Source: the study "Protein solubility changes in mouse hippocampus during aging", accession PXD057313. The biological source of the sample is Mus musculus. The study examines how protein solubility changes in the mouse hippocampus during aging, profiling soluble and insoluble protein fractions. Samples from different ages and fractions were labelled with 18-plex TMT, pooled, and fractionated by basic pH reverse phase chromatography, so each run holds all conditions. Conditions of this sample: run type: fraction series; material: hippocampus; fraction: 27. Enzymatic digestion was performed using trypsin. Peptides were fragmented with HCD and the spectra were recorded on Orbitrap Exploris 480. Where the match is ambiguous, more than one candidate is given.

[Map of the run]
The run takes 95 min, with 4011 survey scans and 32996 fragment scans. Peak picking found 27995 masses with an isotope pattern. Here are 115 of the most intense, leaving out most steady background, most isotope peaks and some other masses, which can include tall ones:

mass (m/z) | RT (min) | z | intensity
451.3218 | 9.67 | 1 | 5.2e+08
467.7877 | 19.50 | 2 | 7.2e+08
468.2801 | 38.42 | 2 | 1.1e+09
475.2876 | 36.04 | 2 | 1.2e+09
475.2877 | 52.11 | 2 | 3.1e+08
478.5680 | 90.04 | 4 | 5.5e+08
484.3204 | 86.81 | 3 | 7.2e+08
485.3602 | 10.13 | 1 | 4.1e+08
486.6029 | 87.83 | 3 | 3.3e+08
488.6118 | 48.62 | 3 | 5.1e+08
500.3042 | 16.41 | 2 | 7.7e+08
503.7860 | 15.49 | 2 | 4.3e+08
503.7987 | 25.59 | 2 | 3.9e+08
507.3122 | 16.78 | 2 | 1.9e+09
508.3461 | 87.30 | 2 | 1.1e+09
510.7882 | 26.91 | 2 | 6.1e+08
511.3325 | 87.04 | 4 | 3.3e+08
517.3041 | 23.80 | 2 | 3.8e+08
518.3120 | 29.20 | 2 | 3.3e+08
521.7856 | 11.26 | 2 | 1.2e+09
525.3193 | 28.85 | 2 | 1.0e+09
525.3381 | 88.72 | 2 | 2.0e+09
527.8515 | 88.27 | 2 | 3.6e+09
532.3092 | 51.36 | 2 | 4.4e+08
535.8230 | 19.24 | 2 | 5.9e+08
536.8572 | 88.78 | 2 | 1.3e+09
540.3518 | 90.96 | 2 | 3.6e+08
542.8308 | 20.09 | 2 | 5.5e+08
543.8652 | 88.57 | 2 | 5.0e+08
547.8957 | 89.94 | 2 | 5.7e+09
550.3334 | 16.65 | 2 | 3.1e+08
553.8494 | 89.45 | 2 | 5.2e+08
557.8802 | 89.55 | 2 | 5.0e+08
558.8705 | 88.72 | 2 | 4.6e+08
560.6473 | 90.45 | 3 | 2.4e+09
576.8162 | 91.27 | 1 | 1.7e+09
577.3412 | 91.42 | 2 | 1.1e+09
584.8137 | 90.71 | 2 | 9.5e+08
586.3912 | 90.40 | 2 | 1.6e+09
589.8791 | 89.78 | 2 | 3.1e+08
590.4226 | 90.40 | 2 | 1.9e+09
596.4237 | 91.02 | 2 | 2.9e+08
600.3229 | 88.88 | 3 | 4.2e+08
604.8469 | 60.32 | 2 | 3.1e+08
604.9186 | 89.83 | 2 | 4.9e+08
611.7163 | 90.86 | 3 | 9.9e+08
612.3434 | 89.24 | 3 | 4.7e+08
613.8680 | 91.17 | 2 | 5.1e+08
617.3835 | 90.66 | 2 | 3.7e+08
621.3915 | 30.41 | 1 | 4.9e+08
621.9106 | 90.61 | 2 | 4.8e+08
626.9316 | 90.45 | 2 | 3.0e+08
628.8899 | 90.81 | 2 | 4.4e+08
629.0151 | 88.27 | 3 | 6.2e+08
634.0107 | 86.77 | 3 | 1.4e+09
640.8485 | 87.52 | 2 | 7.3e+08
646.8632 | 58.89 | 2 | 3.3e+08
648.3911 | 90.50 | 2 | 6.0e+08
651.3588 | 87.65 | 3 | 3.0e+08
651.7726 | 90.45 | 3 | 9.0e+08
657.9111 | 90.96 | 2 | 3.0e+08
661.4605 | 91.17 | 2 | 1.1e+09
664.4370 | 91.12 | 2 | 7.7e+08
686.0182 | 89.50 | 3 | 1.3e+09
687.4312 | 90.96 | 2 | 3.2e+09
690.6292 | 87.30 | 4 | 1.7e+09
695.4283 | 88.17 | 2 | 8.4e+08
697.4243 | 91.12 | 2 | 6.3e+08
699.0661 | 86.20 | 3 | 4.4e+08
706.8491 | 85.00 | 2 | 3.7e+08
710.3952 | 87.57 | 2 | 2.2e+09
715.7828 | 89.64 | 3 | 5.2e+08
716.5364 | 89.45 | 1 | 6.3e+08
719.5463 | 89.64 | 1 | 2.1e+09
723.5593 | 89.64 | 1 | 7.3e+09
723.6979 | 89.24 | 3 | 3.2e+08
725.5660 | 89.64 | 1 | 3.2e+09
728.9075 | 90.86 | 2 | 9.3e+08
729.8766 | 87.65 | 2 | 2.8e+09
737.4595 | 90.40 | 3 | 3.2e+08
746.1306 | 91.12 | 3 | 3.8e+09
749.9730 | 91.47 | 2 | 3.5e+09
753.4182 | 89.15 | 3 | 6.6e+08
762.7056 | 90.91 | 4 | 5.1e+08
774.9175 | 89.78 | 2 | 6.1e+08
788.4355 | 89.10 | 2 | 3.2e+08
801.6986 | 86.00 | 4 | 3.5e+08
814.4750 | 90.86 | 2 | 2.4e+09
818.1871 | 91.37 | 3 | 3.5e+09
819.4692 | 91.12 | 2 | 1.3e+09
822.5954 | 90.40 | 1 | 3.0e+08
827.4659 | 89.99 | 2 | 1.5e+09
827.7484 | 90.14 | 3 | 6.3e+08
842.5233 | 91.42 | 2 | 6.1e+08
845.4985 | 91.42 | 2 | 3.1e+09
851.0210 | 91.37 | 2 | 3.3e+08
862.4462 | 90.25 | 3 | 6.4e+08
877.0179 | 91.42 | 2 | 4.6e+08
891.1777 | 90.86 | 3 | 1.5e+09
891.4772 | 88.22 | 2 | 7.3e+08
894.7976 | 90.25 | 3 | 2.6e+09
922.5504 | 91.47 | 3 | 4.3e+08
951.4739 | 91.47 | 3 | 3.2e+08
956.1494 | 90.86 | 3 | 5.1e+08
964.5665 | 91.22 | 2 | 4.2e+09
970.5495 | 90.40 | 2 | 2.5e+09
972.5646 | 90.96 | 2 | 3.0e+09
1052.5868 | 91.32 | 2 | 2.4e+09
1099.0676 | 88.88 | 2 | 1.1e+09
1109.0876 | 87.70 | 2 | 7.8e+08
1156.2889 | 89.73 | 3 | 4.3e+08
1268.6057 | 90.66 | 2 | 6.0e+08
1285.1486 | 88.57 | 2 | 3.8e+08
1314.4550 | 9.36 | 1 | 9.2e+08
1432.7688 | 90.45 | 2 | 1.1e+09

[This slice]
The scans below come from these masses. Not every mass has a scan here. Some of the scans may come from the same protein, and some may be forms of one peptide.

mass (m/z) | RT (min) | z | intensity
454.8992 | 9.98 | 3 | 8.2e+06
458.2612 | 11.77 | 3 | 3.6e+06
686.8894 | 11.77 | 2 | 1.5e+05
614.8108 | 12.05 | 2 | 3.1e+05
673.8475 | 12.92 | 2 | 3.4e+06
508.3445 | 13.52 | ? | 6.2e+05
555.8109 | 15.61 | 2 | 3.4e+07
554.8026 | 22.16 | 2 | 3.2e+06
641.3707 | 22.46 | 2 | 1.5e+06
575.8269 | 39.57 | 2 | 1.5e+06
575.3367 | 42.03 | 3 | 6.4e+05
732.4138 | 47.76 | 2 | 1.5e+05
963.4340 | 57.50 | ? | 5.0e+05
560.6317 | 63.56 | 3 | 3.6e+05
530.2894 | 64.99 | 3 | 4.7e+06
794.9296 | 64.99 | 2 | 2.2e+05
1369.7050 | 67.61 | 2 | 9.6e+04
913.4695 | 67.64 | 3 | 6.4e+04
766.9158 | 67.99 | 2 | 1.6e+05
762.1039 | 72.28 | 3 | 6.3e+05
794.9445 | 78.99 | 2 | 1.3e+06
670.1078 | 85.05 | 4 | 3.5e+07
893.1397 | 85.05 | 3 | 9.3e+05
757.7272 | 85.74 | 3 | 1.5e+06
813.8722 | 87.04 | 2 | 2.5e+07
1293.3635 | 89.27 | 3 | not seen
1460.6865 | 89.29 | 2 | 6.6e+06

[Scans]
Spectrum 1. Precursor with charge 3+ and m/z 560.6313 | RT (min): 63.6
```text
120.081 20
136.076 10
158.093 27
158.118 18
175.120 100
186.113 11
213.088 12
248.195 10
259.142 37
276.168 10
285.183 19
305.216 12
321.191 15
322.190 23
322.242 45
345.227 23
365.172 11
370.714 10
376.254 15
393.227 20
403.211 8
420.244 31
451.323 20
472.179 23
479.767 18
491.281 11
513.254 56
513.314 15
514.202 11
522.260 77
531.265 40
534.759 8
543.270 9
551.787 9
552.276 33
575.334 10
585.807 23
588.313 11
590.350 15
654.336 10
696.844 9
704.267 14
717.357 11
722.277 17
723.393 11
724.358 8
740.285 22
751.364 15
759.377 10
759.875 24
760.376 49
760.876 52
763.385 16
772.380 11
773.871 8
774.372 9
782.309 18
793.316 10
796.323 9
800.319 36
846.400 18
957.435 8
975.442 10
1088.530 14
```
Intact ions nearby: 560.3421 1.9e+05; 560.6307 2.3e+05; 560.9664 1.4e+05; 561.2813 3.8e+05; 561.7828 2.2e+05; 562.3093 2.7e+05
Annotation: y1-NH3 at 158.093, y1 at 175.120, tag ion at 305.216, y3 at 345.227, b2-NH3 at 575.334, y5 at 588.313, b9 2+ at 696.844, y6 at 717.357, y7 at 846.400, y8-H2O at 957.435, y8 at 975.442, y9 at 1088.530
Best candidate: [+304.2071]-MRLEEENEGLR
Estimated probability: 0.99
From: Microtubule cross-linking factor 2 (Mtcl2, E1U8D0)

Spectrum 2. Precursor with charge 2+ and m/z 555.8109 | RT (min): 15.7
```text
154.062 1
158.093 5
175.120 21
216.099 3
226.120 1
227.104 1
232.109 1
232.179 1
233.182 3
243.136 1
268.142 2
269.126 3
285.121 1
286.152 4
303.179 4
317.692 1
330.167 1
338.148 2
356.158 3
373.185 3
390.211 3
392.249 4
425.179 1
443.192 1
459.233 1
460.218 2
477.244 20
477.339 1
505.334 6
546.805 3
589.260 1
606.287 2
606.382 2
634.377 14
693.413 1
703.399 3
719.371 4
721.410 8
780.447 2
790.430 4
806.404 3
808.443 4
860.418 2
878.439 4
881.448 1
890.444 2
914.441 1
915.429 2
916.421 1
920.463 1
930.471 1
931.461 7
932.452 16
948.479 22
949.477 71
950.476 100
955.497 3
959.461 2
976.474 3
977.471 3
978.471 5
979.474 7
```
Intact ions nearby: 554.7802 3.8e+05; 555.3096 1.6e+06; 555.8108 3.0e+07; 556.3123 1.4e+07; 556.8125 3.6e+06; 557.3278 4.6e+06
Annotation: y1-NH3 at 158.093, y1 at 175.120, y2-NH3 at 286.152, y2 at 303.179, int. LES at 330.167, y3-NH3 at 373.185, y3 at 390.211, b1 at 392.249, y4-H2O at 459.233, y4-NH3 at 460.218, y4 at 477.244, a2 at 477.339, b2 at 505.334, precursor-H2O 2+ at 546.805, y5-NH3 at 589.260, y5 at 606.287, a3 at 606.382, b3 at 634.377, a4 at 693.413, b4-H2O at 703.399, y6 at 719.371, b4 at 721.410, a5 at 780.447, b5-H2O at 790.430, b5 at 808.443
Best candidate: [+304.2071]-SLESSQR
Estimated probability: 0.99
From: Disks large-associated protein 1 (Dlgap1, Q9D415)

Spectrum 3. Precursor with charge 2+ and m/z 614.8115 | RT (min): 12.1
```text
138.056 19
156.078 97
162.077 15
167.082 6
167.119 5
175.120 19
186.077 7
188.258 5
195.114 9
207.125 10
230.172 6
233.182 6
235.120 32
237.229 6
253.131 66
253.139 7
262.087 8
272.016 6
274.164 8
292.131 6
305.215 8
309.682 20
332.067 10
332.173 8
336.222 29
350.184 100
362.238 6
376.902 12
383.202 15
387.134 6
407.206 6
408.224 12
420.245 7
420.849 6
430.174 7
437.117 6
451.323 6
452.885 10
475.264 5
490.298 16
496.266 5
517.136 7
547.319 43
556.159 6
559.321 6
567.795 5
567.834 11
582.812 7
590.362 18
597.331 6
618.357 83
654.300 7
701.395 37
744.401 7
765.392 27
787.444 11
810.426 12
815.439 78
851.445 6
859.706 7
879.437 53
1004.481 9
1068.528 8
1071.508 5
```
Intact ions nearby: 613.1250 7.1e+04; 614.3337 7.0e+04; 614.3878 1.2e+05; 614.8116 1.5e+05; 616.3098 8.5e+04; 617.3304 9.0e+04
Annotation: y1 at 156.078, int. PP-CO at 167.119, int. PP at 195.114, y2-H2O at 235.120, y2 at 253.131, int. M[+15.9949]N at 262.087, tag ion at 305.215, y3-H2O at 332.173, y3 at 350.184, b1 at 362.238, b2 at 490.298, b3 at 547.319, precursor-CH4SO 2+ at 582.812, a4 at 590.362, b4 at 618.357, b5-CH4SO at 701.395, b5 at 765.392, b6-CH4SO at 815.439, a6 at 851.445, b6 at 879.437
Best candidate: [+304.2071]-GQGAM[+15.9949]NPPH
Estimated probability: 0.99
From: Nonsense-mediated mRNA decay factor SMG7 (Smg7, Q5RJH6)

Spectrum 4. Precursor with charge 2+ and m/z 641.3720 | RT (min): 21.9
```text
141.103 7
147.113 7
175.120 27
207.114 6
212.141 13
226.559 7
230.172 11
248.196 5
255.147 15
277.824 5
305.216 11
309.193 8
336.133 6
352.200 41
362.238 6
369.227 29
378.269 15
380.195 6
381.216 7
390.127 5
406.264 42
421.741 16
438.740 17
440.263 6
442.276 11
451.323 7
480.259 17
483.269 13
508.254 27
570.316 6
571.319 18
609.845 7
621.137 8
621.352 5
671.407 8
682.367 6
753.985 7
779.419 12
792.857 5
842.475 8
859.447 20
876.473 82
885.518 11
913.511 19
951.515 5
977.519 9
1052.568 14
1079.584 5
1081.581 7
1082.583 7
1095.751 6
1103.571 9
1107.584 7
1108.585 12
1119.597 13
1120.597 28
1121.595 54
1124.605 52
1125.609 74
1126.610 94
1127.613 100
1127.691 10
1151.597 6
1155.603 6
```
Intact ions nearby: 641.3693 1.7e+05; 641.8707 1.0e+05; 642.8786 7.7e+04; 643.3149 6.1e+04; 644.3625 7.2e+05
Annotation: y1 at 175.120, y2-NH3 at 255.147, tag ion at 305.216, y3-NH3 at 352.200, y3 at 369.227, a1 at 378.269, int. PPAN at 380.195, b1 at 406.264, y9 2+ at 438.740, y4 at 440.263, y5-NH3 at 480.259, int. PPANGA at 508.254, b4 at 671.407, y7 at 682.367, y8 at 779.419, b6 at 842.475, y9-NH3 at 859.447, y9 at 876.473, a7 at 885.518, b7 at 913.511
Best candidate: [+304.2071]-TPPANGAPPR
Estimated probability: 0.99
From: Proline-rich transmembrane protein 2 (Prrt2, E9PUL5)

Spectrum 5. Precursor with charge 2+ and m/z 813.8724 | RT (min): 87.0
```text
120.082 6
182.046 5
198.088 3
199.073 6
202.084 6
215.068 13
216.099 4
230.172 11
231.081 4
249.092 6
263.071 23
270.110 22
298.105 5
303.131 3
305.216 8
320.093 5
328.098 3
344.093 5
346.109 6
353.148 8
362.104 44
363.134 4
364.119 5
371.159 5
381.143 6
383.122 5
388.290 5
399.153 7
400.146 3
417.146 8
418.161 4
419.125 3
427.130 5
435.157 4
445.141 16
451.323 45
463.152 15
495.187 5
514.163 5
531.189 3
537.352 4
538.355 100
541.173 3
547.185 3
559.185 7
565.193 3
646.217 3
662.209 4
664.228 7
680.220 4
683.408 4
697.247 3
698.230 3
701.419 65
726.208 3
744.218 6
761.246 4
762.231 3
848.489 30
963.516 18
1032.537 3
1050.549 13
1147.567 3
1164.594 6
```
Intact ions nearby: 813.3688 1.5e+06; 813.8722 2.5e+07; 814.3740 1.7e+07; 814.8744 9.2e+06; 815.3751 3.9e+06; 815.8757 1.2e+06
Annotation: Imm-F at 120.082, int. TN-H2O at 198.088, int. NS at 202.084, b2 at 215.068, int. TN at 216.099, int. M[+15.9949]T-H2O at 231.081, int. M[+15.9949]T at 249.092, int. DM[+15.9949] at 263.071, b3-CH4SO at 298.105, int. TNS at 303.131, tag ion at 305.216, b3-H2O at 344.093, int. DM[+15.9949]T-H2O at 346.109, b3 at 362.104, int. M[+15.9949]TN at 363.134, int. DM[+15.9949]T at 364.119, b4-CH4SO at 399.153, int. TNSD at 418.161, a4 at 435.157, b4-H2O at 445.141, y1 at 451.323, b4 at 463.152, y2 at 538.355, b5-H2O at 559.185, b6-H2O at 646.217, b6 at 664.228, y3-H2O at 683.408, y3 at 701.419, b7-H2O at 761.246, b7-NH3 at 762.231, y4 at 848.489, y5 at 963.516, y6-H2O at 1032.537, y6 at 1050.549, y7-NH3 at 1147.567, y7 at 1164.594
Best candidate: [+42.0106]-GDM[+15.9949]TNSDFYSK[+304.2071]
Estimated probability: 0.99
From: Plasma membrane calcium-transporting ATPase 2 (Atp2b2, Q9R0K7)

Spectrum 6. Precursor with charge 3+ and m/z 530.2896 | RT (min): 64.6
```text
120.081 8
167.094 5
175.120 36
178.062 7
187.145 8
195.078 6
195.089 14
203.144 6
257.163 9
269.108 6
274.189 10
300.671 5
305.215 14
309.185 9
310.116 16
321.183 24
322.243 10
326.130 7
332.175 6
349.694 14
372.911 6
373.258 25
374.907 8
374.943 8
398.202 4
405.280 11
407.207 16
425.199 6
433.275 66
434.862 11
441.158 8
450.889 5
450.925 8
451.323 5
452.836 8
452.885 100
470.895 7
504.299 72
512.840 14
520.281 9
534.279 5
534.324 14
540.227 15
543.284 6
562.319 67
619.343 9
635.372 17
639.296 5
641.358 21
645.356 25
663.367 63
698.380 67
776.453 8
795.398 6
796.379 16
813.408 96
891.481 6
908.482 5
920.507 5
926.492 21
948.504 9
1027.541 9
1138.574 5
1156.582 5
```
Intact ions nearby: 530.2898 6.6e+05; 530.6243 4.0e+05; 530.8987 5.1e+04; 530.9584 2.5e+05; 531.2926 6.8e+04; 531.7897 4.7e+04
Annotation: int. GH-CO at 167.094, y1 at 175.120, int. GH at 195.089, y2-NH3 at 257.163, int. HM at 269.108, y2 at 274.189, tag ion at 305.215, int. DGH at 310.116, y5 2+ at 321.183, int. GHM at 326.130, y6 2+ at 349.694, y3 at 373.258, y7-H2O 2+ at 398.202, a1 at 405.280, y7 2+ at 407.207, int. GHMV at 425.199, b1 at 433.275, int. DGHM at 441.158, y4 at 504.299, b7-H2O 2+ at 534.279, a2 at 534.324, b7 2+ at 543.284, b2 at 562.319, a3 at 635.372, y5 at 641.358, b3-H2O at 645.356, b3 at 663.367, y6 at 698.380, b4 at 776.453, y7-H2O at 795.398, y7-NH3 at 796.379, y7 at 813.408, b5 at 891.481, y8-H2O at 908.482, a6 at 920.507, y8 at 926.492, b6 at 948.504, y9 at 1027.541, y10-H2O at 1138.574, y10 at 1156.582
Best candidate: [+304.2071]-QETLDGHMVVR
Estimated probability: 0.99
From: a variant or close relative of Neural cell adhesion molecule 1 (Ncam1, P13595)

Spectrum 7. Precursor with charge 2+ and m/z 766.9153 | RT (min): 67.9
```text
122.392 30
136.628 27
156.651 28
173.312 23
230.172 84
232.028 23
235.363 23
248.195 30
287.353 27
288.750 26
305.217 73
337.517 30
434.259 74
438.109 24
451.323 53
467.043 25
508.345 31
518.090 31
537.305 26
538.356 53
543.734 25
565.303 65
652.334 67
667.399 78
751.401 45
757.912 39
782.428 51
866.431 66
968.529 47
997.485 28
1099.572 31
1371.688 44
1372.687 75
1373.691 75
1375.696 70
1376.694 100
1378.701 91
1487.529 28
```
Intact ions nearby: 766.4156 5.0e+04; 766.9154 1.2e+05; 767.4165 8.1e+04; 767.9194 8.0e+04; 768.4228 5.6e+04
Annotation: tag ion at 305.217, b1 at 434.259, y1 at 451.323, a2 at 537.305, y2 at 538.356, b2 at 565.303, b3 at 652.334, y3 at 667.399, b4 at 751.401, precursor-H2O 2+ at 757.912, y4 at 782.428, b5 at 866.431, y6 at 968.529, y7 at 1099.572
Best candidate: [+304.2071]-EMSVDESK[+304.2071]
Estimated probability: 0.99
From: Leiomodin-1 (Lmod1, Q8BVA4)

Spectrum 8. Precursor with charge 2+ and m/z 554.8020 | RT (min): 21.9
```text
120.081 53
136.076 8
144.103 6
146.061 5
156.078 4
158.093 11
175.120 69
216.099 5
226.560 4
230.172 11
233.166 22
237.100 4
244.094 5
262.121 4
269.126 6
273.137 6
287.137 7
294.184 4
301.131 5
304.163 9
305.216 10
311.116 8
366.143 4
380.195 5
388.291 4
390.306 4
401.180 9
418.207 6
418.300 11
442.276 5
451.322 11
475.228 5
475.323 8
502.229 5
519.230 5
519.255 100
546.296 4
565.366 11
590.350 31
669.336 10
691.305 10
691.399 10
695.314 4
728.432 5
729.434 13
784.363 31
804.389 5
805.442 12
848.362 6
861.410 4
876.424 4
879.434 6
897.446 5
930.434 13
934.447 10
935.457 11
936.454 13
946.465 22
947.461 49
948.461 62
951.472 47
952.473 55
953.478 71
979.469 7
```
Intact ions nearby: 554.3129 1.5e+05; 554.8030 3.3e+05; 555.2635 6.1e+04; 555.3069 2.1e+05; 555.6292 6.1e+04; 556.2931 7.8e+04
Annotation: y1-NH3 at 158.093, y1 at 175.120, y2-NH3 at 287.137, y2 at 304.163, tag ion at 305.216, a1 at 390.306, y3-NH3 at 401.180, y3 at 418.207, b1 at 418.300, b2 at 475.323, y4-NH3 at 502.229, y4 at 519.255, b3 at 590.350, y6 at 691.305, b4 at 691.399, b5 at 805.442
Best candidate: [+304.2071]-LGDTNER
Estimated probability: 0.99
From: Large ribosomal subunit protein bL17m (Mrpl17, Q9D8P4)

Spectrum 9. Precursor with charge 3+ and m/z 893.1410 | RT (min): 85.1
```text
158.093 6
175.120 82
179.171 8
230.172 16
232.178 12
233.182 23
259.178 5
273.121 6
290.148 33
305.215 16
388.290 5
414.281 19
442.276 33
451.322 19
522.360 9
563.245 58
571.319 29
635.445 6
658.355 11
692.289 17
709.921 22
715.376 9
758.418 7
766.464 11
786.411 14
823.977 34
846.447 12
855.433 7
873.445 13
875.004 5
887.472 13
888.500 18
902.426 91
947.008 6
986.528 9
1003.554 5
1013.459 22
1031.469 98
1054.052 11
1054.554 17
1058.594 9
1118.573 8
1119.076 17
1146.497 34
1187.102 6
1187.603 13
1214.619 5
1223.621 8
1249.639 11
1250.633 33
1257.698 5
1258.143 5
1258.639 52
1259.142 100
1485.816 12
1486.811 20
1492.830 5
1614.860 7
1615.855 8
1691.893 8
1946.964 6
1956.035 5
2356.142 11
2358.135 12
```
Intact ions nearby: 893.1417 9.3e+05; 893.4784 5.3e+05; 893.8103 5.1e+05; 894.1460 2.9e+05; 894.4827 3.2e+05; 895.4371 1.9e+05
Annotation: y1-NH3 at 158.093, y1 at 175.120, y2-NH3 at 273.121, y2 at 290.148, tag ion at 305.215, a1 at 414.281, b1 at 442.276, y5 at 563.245, b2 at 571.319, b3 at 658.355, y6 at 692.289, b8 2+ at 709.921, b4 at 715.376, a5 at 758.418, b9 2+ at 766.464, b5 at 786.411, b10 2+ at 823.977, y12 2+ at 846.447, b6-H2O at 855.433, b6 at 873.445, precursor-NH3 3+ at 887.472, b11 2+ at 888.500, y8 at 902.426, b7 at 986.528, y9-H2O at 1013.459, y9 at 1031.469, y17 2+ at 1054.052, y17 2+ isotope at 1054.554, y18 2+ at 1118.573, y18 2+ isotope at 1119.076, y10 at 1146.497, y12 at 1691.893
Best candidate: [+304.2071]-HESGASIK[+304.2071]IDEPLEGSEDR
Estimated probability: 0.99
From: Heterogeneous nuclear ribonucleoprotein K (Hnrnpk, P61979)

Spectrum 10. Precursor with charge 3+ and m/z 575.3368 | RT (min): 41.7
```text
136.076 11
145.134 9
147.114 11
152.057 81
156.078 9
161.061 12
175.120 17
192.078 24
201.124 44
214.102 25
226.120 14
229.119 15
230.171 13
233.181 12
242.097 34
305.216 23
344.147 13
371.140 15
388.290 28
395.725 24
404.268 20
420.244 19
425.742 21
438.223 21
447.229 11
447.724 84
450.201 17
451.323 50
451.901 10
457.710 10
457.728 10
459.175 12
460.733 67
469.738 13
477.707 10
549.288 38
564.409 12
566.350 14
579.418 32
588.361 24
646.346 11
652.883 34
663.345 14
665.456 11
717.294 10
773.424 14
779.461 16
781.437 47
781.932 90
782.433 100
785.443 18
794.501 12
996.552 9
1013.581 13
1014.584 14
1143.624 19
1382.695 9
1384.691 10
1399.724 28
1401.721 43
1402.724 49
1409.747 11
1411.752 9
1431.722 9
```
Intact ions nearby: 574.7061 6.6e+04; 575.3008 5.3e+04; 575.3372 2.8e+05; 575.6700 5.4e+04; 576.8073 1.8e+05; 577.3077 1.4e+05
Annotation: tag ion at 305.216, b1 at 420.244, y1 at 451.323, b2 at 549.288, y2 at 564.409, y7 2+ at 588.361, b3 at 646.346, y8 2+ at 652.883, y3 at 665.456, y4 at 794.501
Best candidate: [+304.2071]-DEPQRETLK[+304.2071]
Estimated probability: 0.90
From: CD9 antigen (Cd9, P40240)

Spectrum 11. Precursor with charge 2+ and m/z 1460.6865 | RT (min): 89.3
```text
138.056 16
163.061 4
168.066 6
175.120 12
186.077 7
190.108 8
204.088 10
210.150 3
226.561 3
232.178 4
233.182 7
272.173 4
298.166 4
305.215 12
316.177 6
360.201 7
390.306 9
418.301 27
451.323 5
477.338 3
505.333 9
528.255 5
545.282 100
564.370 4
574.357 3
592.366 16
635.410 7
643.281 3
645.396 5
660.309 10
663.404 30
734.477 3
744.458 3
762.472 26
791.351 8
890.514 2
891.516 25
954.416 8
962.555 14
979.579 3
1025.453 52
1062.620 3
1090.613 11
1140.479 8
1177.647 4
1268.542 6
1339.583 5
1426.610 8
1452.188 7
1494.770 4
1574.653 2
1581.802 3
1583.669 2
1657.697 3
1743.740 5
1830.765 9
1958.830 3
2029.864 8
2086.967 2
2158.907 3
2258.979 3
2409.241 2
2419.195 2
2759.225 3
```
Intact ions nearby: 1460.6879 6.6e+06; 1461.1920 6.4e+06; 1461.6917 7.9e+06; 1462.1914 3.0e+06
Annotation: y1 at 175.120, tag ion at 305.215, y3 at 360.201, a1 at 390.306, b1 at 418.301, a2 at 477.338, b2 at 505.333, y5-NH3 at 528.255, y5 at 545.282, a3 at 564.370, b3-H2O at 574.357, b3 at 592.366, a4 at 635.410, y6-NH3 at 643.281, b4-H2O at 645.396, y6 at 660.309, b4 at 663.404, a5 at 734.477, b5-H2O at 744.458, b5 at 762.472, y7 at 791.351, b6 at 891.516, y8 at 954.416, b7 at 962.555, y9 at 1025.453, a8 at 1062.620, b8 at 1090.613, y10 at 1140.479, b9 at 1177.647, y11 at 1268.542, y12 at 1339.583, y13 at 1426.610, precursor-NH3 2+ at 1452.188, b12 at 1494.770, b13 at 1581.802, y16 at 1743.740, y17 at 1830.765, y18 at 1958.830, y19 at 2029.864, y20 at 2158.907
Best candidate: [+304.2071]-LSSAVEAQSSTESAQDAYMDGQGQR
Estimated probability: 0.99
From: a variant or close relative of Disks large-associated protein 1 (Dlgap1, Q9D415)

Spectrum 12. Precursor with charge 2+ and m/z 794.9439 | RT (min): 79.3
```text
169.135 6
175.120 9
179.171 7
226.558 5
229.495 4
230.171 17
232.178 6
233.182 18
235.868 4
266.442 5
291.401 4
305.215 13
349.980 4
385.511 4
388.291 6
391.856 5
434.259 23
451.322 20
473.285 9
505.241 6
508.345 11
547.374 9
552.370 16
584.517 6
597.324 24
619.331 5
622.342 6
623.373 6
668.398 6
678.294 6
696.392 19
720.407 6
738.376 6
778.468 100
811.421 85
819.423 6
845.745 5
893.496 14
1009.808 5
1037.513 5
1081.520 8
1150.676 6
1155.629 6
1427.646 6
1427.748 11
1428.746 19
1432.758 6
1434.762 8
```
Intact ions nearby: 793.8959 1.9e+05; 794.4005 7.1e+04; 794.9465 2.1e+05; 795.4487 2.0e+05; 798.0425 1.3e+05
Annotation: tag ion at 305.215, b1 at 434.259, y1 at 451.322, y2 at 552.370, b2 at 597.324, a3 at 668.398, b3 at 696.392, y4 at 778.468, b4 at 811.421, y5 at 893.496, b6 at 1037.513, y7 at 1155.629
Best candidate: [+304.2071]-EYVDPETK[+304.2071]
Estimated probability: 0.99
From: Casein kinase I isoform gamma-1 (Csnk1g1, Q8BTH8)

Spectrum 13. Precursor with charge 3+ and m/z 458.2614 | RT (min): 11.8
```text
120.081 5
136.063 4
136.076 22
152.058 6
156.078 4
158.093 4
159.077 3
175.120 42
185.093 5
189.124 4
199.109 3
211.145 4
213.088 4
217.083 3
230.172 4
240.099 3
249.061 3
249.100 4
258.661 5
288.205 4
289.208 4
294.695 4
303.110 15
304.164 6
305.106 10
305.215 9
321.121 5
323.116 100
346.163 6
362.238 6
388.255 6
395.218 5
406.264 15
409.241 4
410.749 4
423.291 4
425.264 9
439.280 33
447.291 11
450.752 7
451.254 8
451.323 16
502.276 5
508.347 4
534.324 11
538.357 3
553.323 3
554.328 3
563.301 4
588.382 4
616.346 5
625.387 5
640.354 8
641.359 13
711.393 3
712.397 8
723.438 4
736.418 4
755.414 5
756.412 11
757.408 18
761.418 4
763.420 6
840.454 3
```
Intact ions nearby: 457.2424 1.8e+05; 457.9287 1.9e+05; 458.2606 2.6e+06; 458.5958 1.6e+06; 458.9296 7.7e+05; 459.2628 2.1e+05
Annotation: y1-NH3 at 158.093, y1 at 175.120, y2 at 288.205, tag ion at 305.215, b1 at 406.264, y3 at 425.264, b2 at 534.324, y4 at 553.323, y5 at 640.354, y6 at 711.393
Best candidate: [+304.2071]-TQQASQHIR
Estimated probability: 0.99
From: La-related protein 7 (Larp7, Q05CL8)

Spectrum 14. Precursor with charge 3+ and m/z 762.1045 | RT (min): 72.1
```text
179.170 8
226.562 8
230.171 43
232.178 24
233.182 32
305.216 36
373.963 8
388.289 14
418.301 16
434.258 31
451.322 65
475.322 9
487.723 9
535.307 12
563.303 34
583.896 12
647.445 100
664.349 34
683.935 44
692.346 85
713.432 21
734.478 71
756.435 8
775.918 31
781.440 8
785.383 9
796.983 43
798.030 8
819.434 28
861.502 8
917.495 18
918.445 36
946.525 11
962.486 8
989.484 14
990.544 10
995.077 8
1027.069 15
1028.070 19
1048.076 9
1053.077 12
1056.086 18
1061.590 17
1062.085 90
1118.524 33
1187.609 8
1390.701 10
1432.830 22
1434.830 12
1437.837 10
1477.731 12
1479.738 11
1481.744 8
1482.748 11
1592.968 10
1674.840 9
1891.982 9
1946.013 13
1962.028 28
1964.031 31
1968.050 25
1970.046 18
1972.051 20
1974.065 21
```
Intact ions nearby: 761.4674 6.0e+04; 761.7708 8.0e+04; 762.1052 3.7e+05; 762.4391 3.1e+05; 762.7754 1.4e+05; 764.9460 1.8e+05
Annotation: tag ion at 305.216, b1 at 434.258, y1 at 451.322, a2 at 535.307, b2 at 563.303, y5 2+ at 583.896, y3 at 647.445, a3 at 664.349, y7 2+ at 683.935, b3 at 692.346, y4 at 734.478, precursor-NH3 3+ at 756.435, b8 2+ at 775.918, y9 2+ at 796.983, b9 2+ at 819.434, y10 2+ at 861.502, b11 2+ at 917.495, b5 at 918.445, int. PEAEK[+304.2071]S at 946.525, b6 at 989.484, b7 at 1118.524, y9 at 1592.968
Best candidate: [+304.2071]-EEEPEAEK[+304.2071]SPVK[+304.2071]
Estimated probability: 0.99
From: Neurofilament medium polypeptide (Nefm, P08553)

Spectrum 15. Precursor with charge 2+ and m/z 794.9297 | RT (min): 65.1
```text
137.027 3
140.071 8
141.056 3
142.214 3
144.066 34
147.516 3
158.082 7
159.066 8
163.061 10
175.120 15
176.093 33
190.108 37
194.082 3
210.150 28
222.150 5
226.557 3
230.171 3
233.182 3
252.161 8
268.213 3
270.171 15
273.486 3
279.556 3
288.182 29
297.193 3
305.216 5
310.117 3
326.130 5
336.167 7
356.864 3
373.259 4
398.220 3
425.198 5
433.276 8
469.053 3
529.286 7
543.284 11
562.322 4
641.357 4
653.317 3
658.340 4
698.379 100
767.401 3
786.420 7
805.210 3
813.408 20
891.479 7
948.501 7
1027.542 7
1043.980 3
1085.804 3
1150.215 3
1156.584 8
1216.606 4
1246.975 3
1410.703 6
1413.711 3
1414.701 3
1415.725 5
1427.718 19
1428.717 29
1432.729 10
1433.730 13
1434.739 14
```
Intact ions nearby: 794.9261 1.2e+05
The same neutral mass as scan 6, in a different charge state. Recurring here: that scan's b7 2+, y1, y3, y5, y6, y7, y9 and y10.
Annotation: y1 at 175.120, tag ion at 305.216, int. DGH at 310.117, int. GHM at 326.130, y3 at 373.259, int. GHMV at 425.198, b1 at 433.276, b7 2+ at 543.284, b2 at 562.322, y5 at 641.357, b9 2+ at 658.340, y6 at 698.379, precursor-NH3 2+ at 786.420, y7 at 813.408, b5 at 891.479, b6 at 948.501, y9 at 1027.542, y10 at 1156.584, b8 at 1216.606
Best candidate: [+304.2071]-QETLDGHMVVR
Estimated probability: 0.99
From: a variant or close relative of Neural cell adhesion molecule 1 (Ncam1, P13595)

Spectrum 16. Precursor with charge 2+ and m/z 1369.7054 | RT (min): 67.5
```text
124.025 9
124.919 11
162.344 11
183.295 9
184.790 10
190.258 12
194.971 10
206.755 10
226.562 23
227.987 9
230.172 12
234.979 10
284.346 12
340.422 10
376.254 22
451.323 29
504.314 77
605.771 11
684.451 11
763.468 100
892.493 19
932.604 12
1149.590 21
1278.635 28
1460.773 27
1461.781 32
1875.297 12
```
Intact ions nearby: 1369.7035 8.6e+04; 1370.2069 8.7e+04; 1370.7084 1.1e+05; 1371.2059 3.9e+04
Annotation: b1 at 376.254, y1 at 451.323, b2 at 504.314, y4 at 763.468, b5 at 892.493, b7 at 1149.590, b8 at 1278.635, y10 at 1460.773, y10 isotope at 1461.781
Best candidate: [+304.2071]-AQPYQQEEPSQQQEPSQK[+304.2071]
Estimated probability: 0.90
From: Zinc finger and SCAN domain containing 18 (Zscan18, E9PUD6)

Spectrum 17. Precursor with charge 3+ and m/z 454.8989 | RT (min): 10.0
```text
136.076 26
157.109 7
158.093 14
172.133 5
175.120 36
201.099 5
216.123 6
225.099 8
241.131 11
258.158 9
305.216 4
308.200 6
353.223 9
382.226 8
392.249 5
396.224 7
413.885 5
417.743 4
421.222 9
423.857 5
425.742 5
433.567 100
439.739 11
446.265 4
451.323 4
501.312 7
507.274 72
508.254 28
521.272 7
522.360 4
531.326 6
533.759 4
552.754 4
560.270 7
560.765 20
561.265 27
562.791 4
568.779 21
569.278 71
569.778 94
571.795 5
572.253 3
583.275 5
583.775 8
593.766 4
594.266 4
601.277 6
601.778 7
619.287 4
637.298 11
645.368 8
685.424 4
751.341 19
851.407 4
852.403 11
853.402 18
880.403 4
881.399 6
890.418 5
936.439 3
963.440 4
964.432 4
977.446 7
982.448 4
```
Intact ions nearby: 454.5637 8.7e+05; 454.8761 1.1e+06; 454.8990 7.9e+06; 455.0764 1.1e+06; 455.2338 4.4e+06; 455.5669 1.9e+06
Annotation: Imm-Y at 136.076, y1-H2O at 157.109, y1-NH3 at 158.093, y1 at 175.120, y2-CH4SO at 258.158, tag ion at 305.216, b1 at 392.249, b4 2+ at 396.224, y3-CH4SO at 421.222, precursor-CH4SO 3+ at 433.567, b5 2+ at 439.739, y4-CH4SO at 508.254, b6 2+ at 521.272, b2-NH3 at 531.326, y4 at 572.253, y5-CH4SO at 637.298, b3-NH3 at 645.368, y6-CH4SO at 751.341
Best candidate: [+304.2071]-SRNESYM[+15.9949]R
Estimated probability: 0.90
From: Disks large-associated protein 1 (Dlgap1, Q9D415)

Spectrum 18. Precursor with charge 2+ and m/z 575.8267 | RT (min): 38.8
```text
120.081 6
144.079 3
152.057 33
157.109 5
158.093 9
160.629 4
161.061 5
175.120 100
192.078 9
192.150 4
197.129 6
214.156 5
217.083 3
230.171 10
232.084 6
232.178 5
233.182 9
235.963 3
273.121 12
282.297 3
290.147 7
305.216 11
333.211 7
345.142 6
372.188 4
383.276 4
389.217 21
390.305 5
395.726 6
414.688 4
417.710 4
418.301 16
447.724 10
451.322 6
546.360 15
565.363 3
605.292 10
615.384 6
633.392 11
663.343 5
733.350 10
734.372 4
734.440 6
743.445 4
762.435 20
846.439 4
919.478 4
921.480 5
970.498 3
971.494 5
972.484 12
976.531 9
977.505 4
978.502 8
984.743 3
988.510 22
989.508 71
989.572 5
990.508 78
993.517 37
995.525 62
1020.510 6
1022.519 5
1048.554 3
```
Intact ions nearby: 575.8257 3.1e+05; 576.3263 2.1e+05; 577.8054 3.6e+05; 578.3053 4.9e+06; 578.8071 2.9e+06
Annotation: y1-H2O at 157.109, y1-NH3 at 158.093, y1 at 175.120, y2-NH3 at 273.121, y2 at 290.147, tag ion at 305.216, int. QSE at 345.142, y3-NH3 at 372.188, y3 at 389.217, a1 at 390.305, b1 at 418.301, b2 at 546.360, y5 at 605.292, b3-H2O at 615.384, b3 at 633.392, y6 at 733.350, a4 at 734.440, b4 at 762.435, b6 at 976.531
Best candidate: [+304.2071]-LQSEVDR
Estimated probability: 0.99
From: Cytoplasmic dynein 2 heavy chain 1 (Dync2h1, Q45VK7)

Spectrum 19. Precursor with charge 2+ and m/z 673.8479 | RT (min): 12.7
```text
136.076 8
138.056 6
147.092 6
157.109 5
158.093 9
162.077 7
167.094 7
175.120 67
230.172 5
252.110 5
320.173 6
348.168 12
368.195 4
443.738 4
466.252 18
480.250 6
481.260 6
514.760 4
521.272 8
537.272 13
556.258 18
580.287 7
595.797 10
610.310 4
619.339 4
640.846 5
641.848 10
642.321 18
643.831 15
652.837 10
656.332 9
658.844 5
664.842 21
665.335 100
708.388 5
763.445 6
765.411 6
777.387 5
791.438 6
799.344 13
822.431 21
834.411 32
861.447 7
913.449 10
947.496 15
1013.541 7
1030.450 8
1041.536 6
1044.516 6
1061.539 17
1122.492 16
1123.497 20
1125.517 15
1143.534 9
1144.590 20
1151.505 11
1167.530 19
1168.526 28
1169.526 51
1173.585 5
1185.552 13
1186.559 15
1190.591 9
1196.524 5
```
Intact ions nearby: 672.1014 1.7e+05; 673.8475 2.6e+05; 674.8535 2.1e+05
Compared with scan 17, the neutral mass is about 15.99 Da lighter. The peaks in common include scan 17's b6 2+ and y1. Shifted by that mass: scan 17's y4 to 556.258.
Annotation: Imm-Y at 136.076, y1-H2O at 157.109, y1-NH3 at 158.093, y1 at 175.120, b6 2+ at 521.272, y4 at 556.258, precursor-H2O 2+ at 664.842, precursor-NH3 2+ at 665.335, a4 at 763.445, b4 at 791.438, y6 at 799.344, b5-NH3 at 861.447, a6 at 1013.541, b6 at 1041.536
Best candidate: [+304.2071]-SRNESYMR
Estimated probability: 0.95
From: Disks large-associated protein 1 (Dlgap1, Q9D415)

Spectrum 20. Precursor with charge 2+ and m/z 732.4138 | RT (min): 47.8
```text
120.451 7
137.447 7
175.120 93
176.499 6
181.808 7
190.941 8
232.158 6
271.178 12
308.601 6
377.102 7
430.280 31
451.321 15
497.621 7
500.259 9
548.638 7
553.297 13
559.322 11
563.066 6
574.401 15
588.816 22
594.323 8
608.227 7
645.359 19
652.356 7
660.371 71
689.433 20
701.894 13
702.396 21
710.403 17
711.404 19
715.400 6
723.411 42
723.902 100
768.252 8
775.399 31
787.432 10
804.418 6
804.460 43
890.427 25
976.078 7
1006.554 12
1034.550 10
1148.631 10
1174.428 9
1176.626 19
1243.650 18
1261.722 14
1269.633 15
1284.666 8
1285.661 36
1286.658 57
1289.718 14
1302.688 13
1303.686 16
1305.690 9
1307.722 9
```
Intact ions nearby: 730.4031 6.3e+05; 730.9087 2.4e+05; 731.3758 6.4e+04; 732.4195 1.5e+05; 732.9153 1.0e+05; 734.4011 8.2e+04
Annotation: y1 at 175.120, y2-NH3 at 271.178, y4 at 430.280, b7 2+ at 553.297, y5 at 559.322, b2 at 574.401, b8 2+ at 588.816, b9 2+ at 645.359, y6 at 660.371, b3 at 689.433, precursor-H2O 2+ at 723.411, precursor-NH3 2+ at 723.902, y7 at 775.399, b4-NH3 at 787.432, b4 at 804.460, y8 at 890.427, a6 at 1006.554, b6 at 1034.550, a8 at 1148.631, b8 at 1176.626, a9 at 1261.722, b9 at 1289.718
Best candidate: [+304.2071]-LRDDTEAAIR
Estimated probability: 0.99
From: Neurofilament medium polypeptide (Nefm, P08553)

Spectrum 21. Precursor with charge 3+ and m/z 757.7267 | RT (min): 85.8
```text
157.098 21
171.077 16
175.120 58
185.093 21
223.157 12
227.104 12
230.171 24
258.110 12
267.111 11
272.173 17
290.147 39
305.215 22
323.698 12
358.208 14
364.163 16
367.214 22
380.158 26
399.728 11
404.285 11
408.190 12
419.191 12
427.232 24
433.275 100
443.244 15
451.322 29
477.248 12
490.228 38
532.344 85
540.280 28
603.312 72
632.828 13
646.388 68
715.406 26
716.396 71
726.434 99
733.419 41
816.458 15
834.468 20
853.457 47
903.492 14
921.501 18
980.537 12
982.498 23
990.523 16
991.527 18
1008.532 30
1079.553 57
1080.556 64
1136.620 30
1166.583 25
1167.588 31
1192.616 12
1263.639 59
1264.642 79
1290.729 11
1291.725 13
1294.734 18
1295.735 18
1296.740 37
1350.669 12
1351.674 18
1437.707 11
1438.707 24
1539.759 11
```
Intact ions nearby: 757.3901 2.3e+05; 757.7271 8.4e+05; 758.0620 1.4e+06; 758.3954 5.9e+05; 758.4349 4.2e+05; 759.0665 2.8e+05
Annotation: int. SP-CO at 157.098, y1 at 175.120, int. SP at 185.093, int. PE at 227.104, int. EH at 267.111, y2 at 290.147, tag ion at 305.215, int. PEH at 364.163, y3 at 419.191, y7 2+ at 427.232, b1 at 433.275, int. PEHL at 477.248, y4 at 490.228, b2 at 532.344, y9 2+ at 540.280, y5 at 603.312, b3 at 646.388, b4-H2O at 715.406, y6 at 716.396, b4 at 733.419, b5-H2O at 816.458, b5 at 834.468, y7 at 853.457, b6-H2O at 903.492, b6 at 921.501, a7 at 980.537, y8 at 982.498, b7-H2O at 990.523, b7-H2O isotope at 991.527, b7 at 1008.532, y9 at 1079.553, y9 isotope at 1080.556, y10 at 1166.583, y10 isotope at 1167.588, b9 at 1192.616, y11 at 1263.639, y11 isotope at 1264.642, y12 at 1350.669, y12 isotope at 1351.674, y13 at 1437.707
Best candidate: [+304.2071]-QVNSTSSPSPEHLLAEDR
Estimated probability: 0.99
From: Uracil phosphoribosyltransferase homolog (Uprt, B1AVZ0)

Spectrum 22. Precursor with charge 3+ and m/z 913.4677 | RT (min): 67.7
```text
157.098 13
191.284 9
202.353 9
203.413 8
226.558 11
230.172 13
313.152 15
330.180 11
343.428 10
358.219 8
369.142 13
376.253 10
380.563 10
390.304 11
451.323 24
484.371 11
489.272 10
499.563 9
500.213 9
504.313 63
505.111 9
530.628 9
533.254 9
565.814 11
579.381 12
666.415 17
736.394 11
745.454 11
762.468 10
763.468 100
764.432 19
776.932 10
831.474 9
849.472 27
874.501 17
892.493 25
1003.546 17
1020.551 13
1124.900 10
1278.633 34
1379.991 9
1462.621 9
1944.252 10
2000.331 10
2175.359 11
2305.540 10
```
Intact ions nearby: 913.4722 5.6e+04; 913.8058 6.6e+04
The same neutral mass as scan 16, in a different charge state and at about the same time. The peaks in common include scan 16's b1, b2, b5, b8, y1 and y4.
Annotation: int. PSQ at 313.152, b1 at 376.253, y1 at 451.323, b2 at 504.313, y7-H2O 2+ at 565.814, y2 at 579.381, y3 at 666.415, y4-H2O at 745.454, y4 at 763.468, b4 at 764.432, y5-H2O at 874.501, b5 at 892.493, y6-NH3 at 1003.546, b6 at 1020.551, b8 at 1278.633
Best candidate: [+304.2071]-AQPYQQEEPSQQQEPSQK[+304.2071]
Estimated probability: 0.90
From: Zinc finger and SCAN domain containing 18 (Zscan18, E9PUD6)

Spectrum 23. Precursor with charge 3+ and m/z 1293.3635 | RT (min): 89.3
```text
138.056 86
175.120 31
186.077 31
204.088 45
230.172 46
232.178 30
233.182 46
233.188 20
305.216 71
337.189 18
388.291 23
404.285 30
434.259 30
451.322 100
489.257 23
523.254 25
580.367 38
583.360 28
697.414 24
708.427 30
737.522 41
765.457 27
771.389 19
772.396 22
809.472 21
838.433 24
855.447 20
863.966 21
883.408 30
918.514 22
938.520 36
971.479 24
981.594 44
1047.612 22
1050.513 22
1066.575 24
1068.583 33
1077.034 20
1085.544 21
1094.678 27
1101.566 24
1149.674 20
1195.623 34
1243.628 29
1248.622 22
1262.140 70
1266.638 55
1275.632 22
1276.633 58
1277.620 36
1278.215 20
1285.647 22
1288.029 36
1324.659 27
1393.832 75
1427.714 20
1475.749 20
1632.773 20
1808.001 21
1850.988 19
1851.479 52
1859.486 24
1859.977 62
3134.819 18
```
Annotation: tag ion at 305.216, y1 at 451.322, y2 at 580.367, b5 2+ at 583.360, y3 at 708.427, b1 at 737.522, y4 at 809.472, y5 at 938.520, b3 at 981.594, y6 at 1066.575, b4 at 1094.678, y7 at 1195.623, y16 2+ at 1243.628, y8 at 1324.659
Best candidate: [+304.2071]-K[+304.2071]EDIAINGEVEGK[+304.2071]EEEEQETQEK[+304.2071]
Estimated probability: 0.99
From: Neurofilament medium polypeptide (Nefm, P08553)

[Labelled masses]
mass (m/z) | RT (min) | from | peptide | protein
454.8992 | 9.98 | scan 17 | [+304.2071]-SRNESYM[+15.9949]R | Dlgap1
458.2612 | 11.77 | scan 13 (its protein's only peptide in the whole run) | [+304.2071]-TQQASQHIR | Larp7 (rests on one peptide)
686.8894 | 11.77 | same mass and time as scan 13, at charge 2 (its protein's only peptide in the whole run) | [+304.2071]-TQQASQHIR | Larp7 (rests on one peptide)
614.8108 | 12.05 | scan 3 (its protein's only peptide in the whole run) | [+304.2071]-GQGAM[+15.9949]NPPH | Smg7 (rests on one peptide)
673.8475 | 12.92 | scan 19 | [+304.2071]-SRNESYMR | Dlgap1
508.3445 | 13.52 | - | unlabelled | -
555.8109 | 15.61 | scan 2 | [+304.2071]-SLESSQR | Dlgap1
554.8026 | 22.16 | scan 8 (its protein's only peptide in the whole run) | [+304.2071]-LGDTNER | Mrpl17 (rests on one peptide)
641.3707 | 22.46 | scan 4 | [+304.2071]-TPPANGAPPR | Prrt2
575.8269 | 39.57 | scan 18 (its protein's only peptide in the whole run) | [+304.2071]-LQSEVDR | Dync2h1 (rests on one peptide)
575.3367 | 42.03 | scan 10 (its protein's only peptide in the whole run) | [+304.2071]-DEPQRETLK[+304.2071] | Cd9 (rests on one peptide)
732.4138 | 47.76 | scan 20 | [+304.2071]-LRDDTEAAIR | Nefm
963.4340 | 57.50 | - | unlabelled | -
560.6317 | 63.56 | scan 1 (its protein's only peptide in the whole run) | [+304.2071]-MRLEEENEGLR | Mtcl2 (rests on one peptide)
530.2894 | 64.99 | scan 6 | [+304.2071]-QETLDGHMVVR | a variant or close relative of Ncam1
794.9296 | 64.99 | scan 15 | [+304.2071]-QETLDGHMVVR | a variant or close relative of Ncam1
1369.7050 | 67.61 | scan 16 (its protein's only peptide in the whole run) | [+304.2071]-AQPYQQEEPSQQQEPSQK[+304.2071] | Zscan18 (rests on one peptide)
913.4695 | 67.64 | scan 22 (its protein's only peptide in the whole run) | [+304.2071]-AQPYQQEEPSQQQEPSQK[+304.2071] | Zscan18 (rests on one peptide)
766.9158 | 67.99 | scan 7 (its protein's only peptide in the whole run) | [+304.2071]-EMSVDESK[+304.2071] | Lmod1 (rests on one peptide)
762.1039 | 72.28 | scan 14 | [+304.2071]-EEEPEAEK[+304.2071]SPVK[+304.2071] | Nefm
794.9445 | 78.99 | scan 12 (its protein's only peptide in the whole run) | [+304.2071]-EYVDPETK[+304.2071] | Csnk1g1 (rests on one peptide)
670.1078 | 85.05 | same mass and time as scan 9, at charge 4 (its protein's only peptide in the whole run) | [+304.2071]-HESGASIK[+304.2071]IDEPLEGSEDR | Hnrnpk (rests on one peptide)
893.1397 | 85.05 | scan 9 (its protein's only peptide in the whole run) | [+304.2071]-HESGASIK[+304.2071]IDEPLEGSEDR | Hnrnpk (rests on one peptide)
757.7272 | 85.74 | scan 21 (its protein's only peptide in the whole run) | [+304.2071]-QVNSTSSPSPEHLLAEDR | Uprt (rests on one peptide)
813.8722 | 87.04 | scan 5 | [+42.0106]-GDM[+15.9949]TNSDFYSK[+304.2071] | Atp2b2
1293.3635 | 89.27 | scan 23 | [+304.2071]-K[+304.2071]EDIAINGEVEGK[+304.2071]EEEEQETQEK[+304.2071] | Nefm
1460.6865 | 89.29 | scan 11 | [+304.2071]-LSSAVEAQSSTESAQDAYMDGQGQR | a variant or close relative of Dlgap1

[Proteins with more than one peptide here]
- Scans 2, 11, 17 and 19: 3 peptides of Disks large-associated protein 1 (Dlgap1, Q9D415) or of its close relatives.
- Scans 14, 20 and 23: 3 peptides of Neurofilament medium polypeptide (Nefm, P08553). These scans cover residues 193-202, 494-505 and 729-751 of its 848 residues.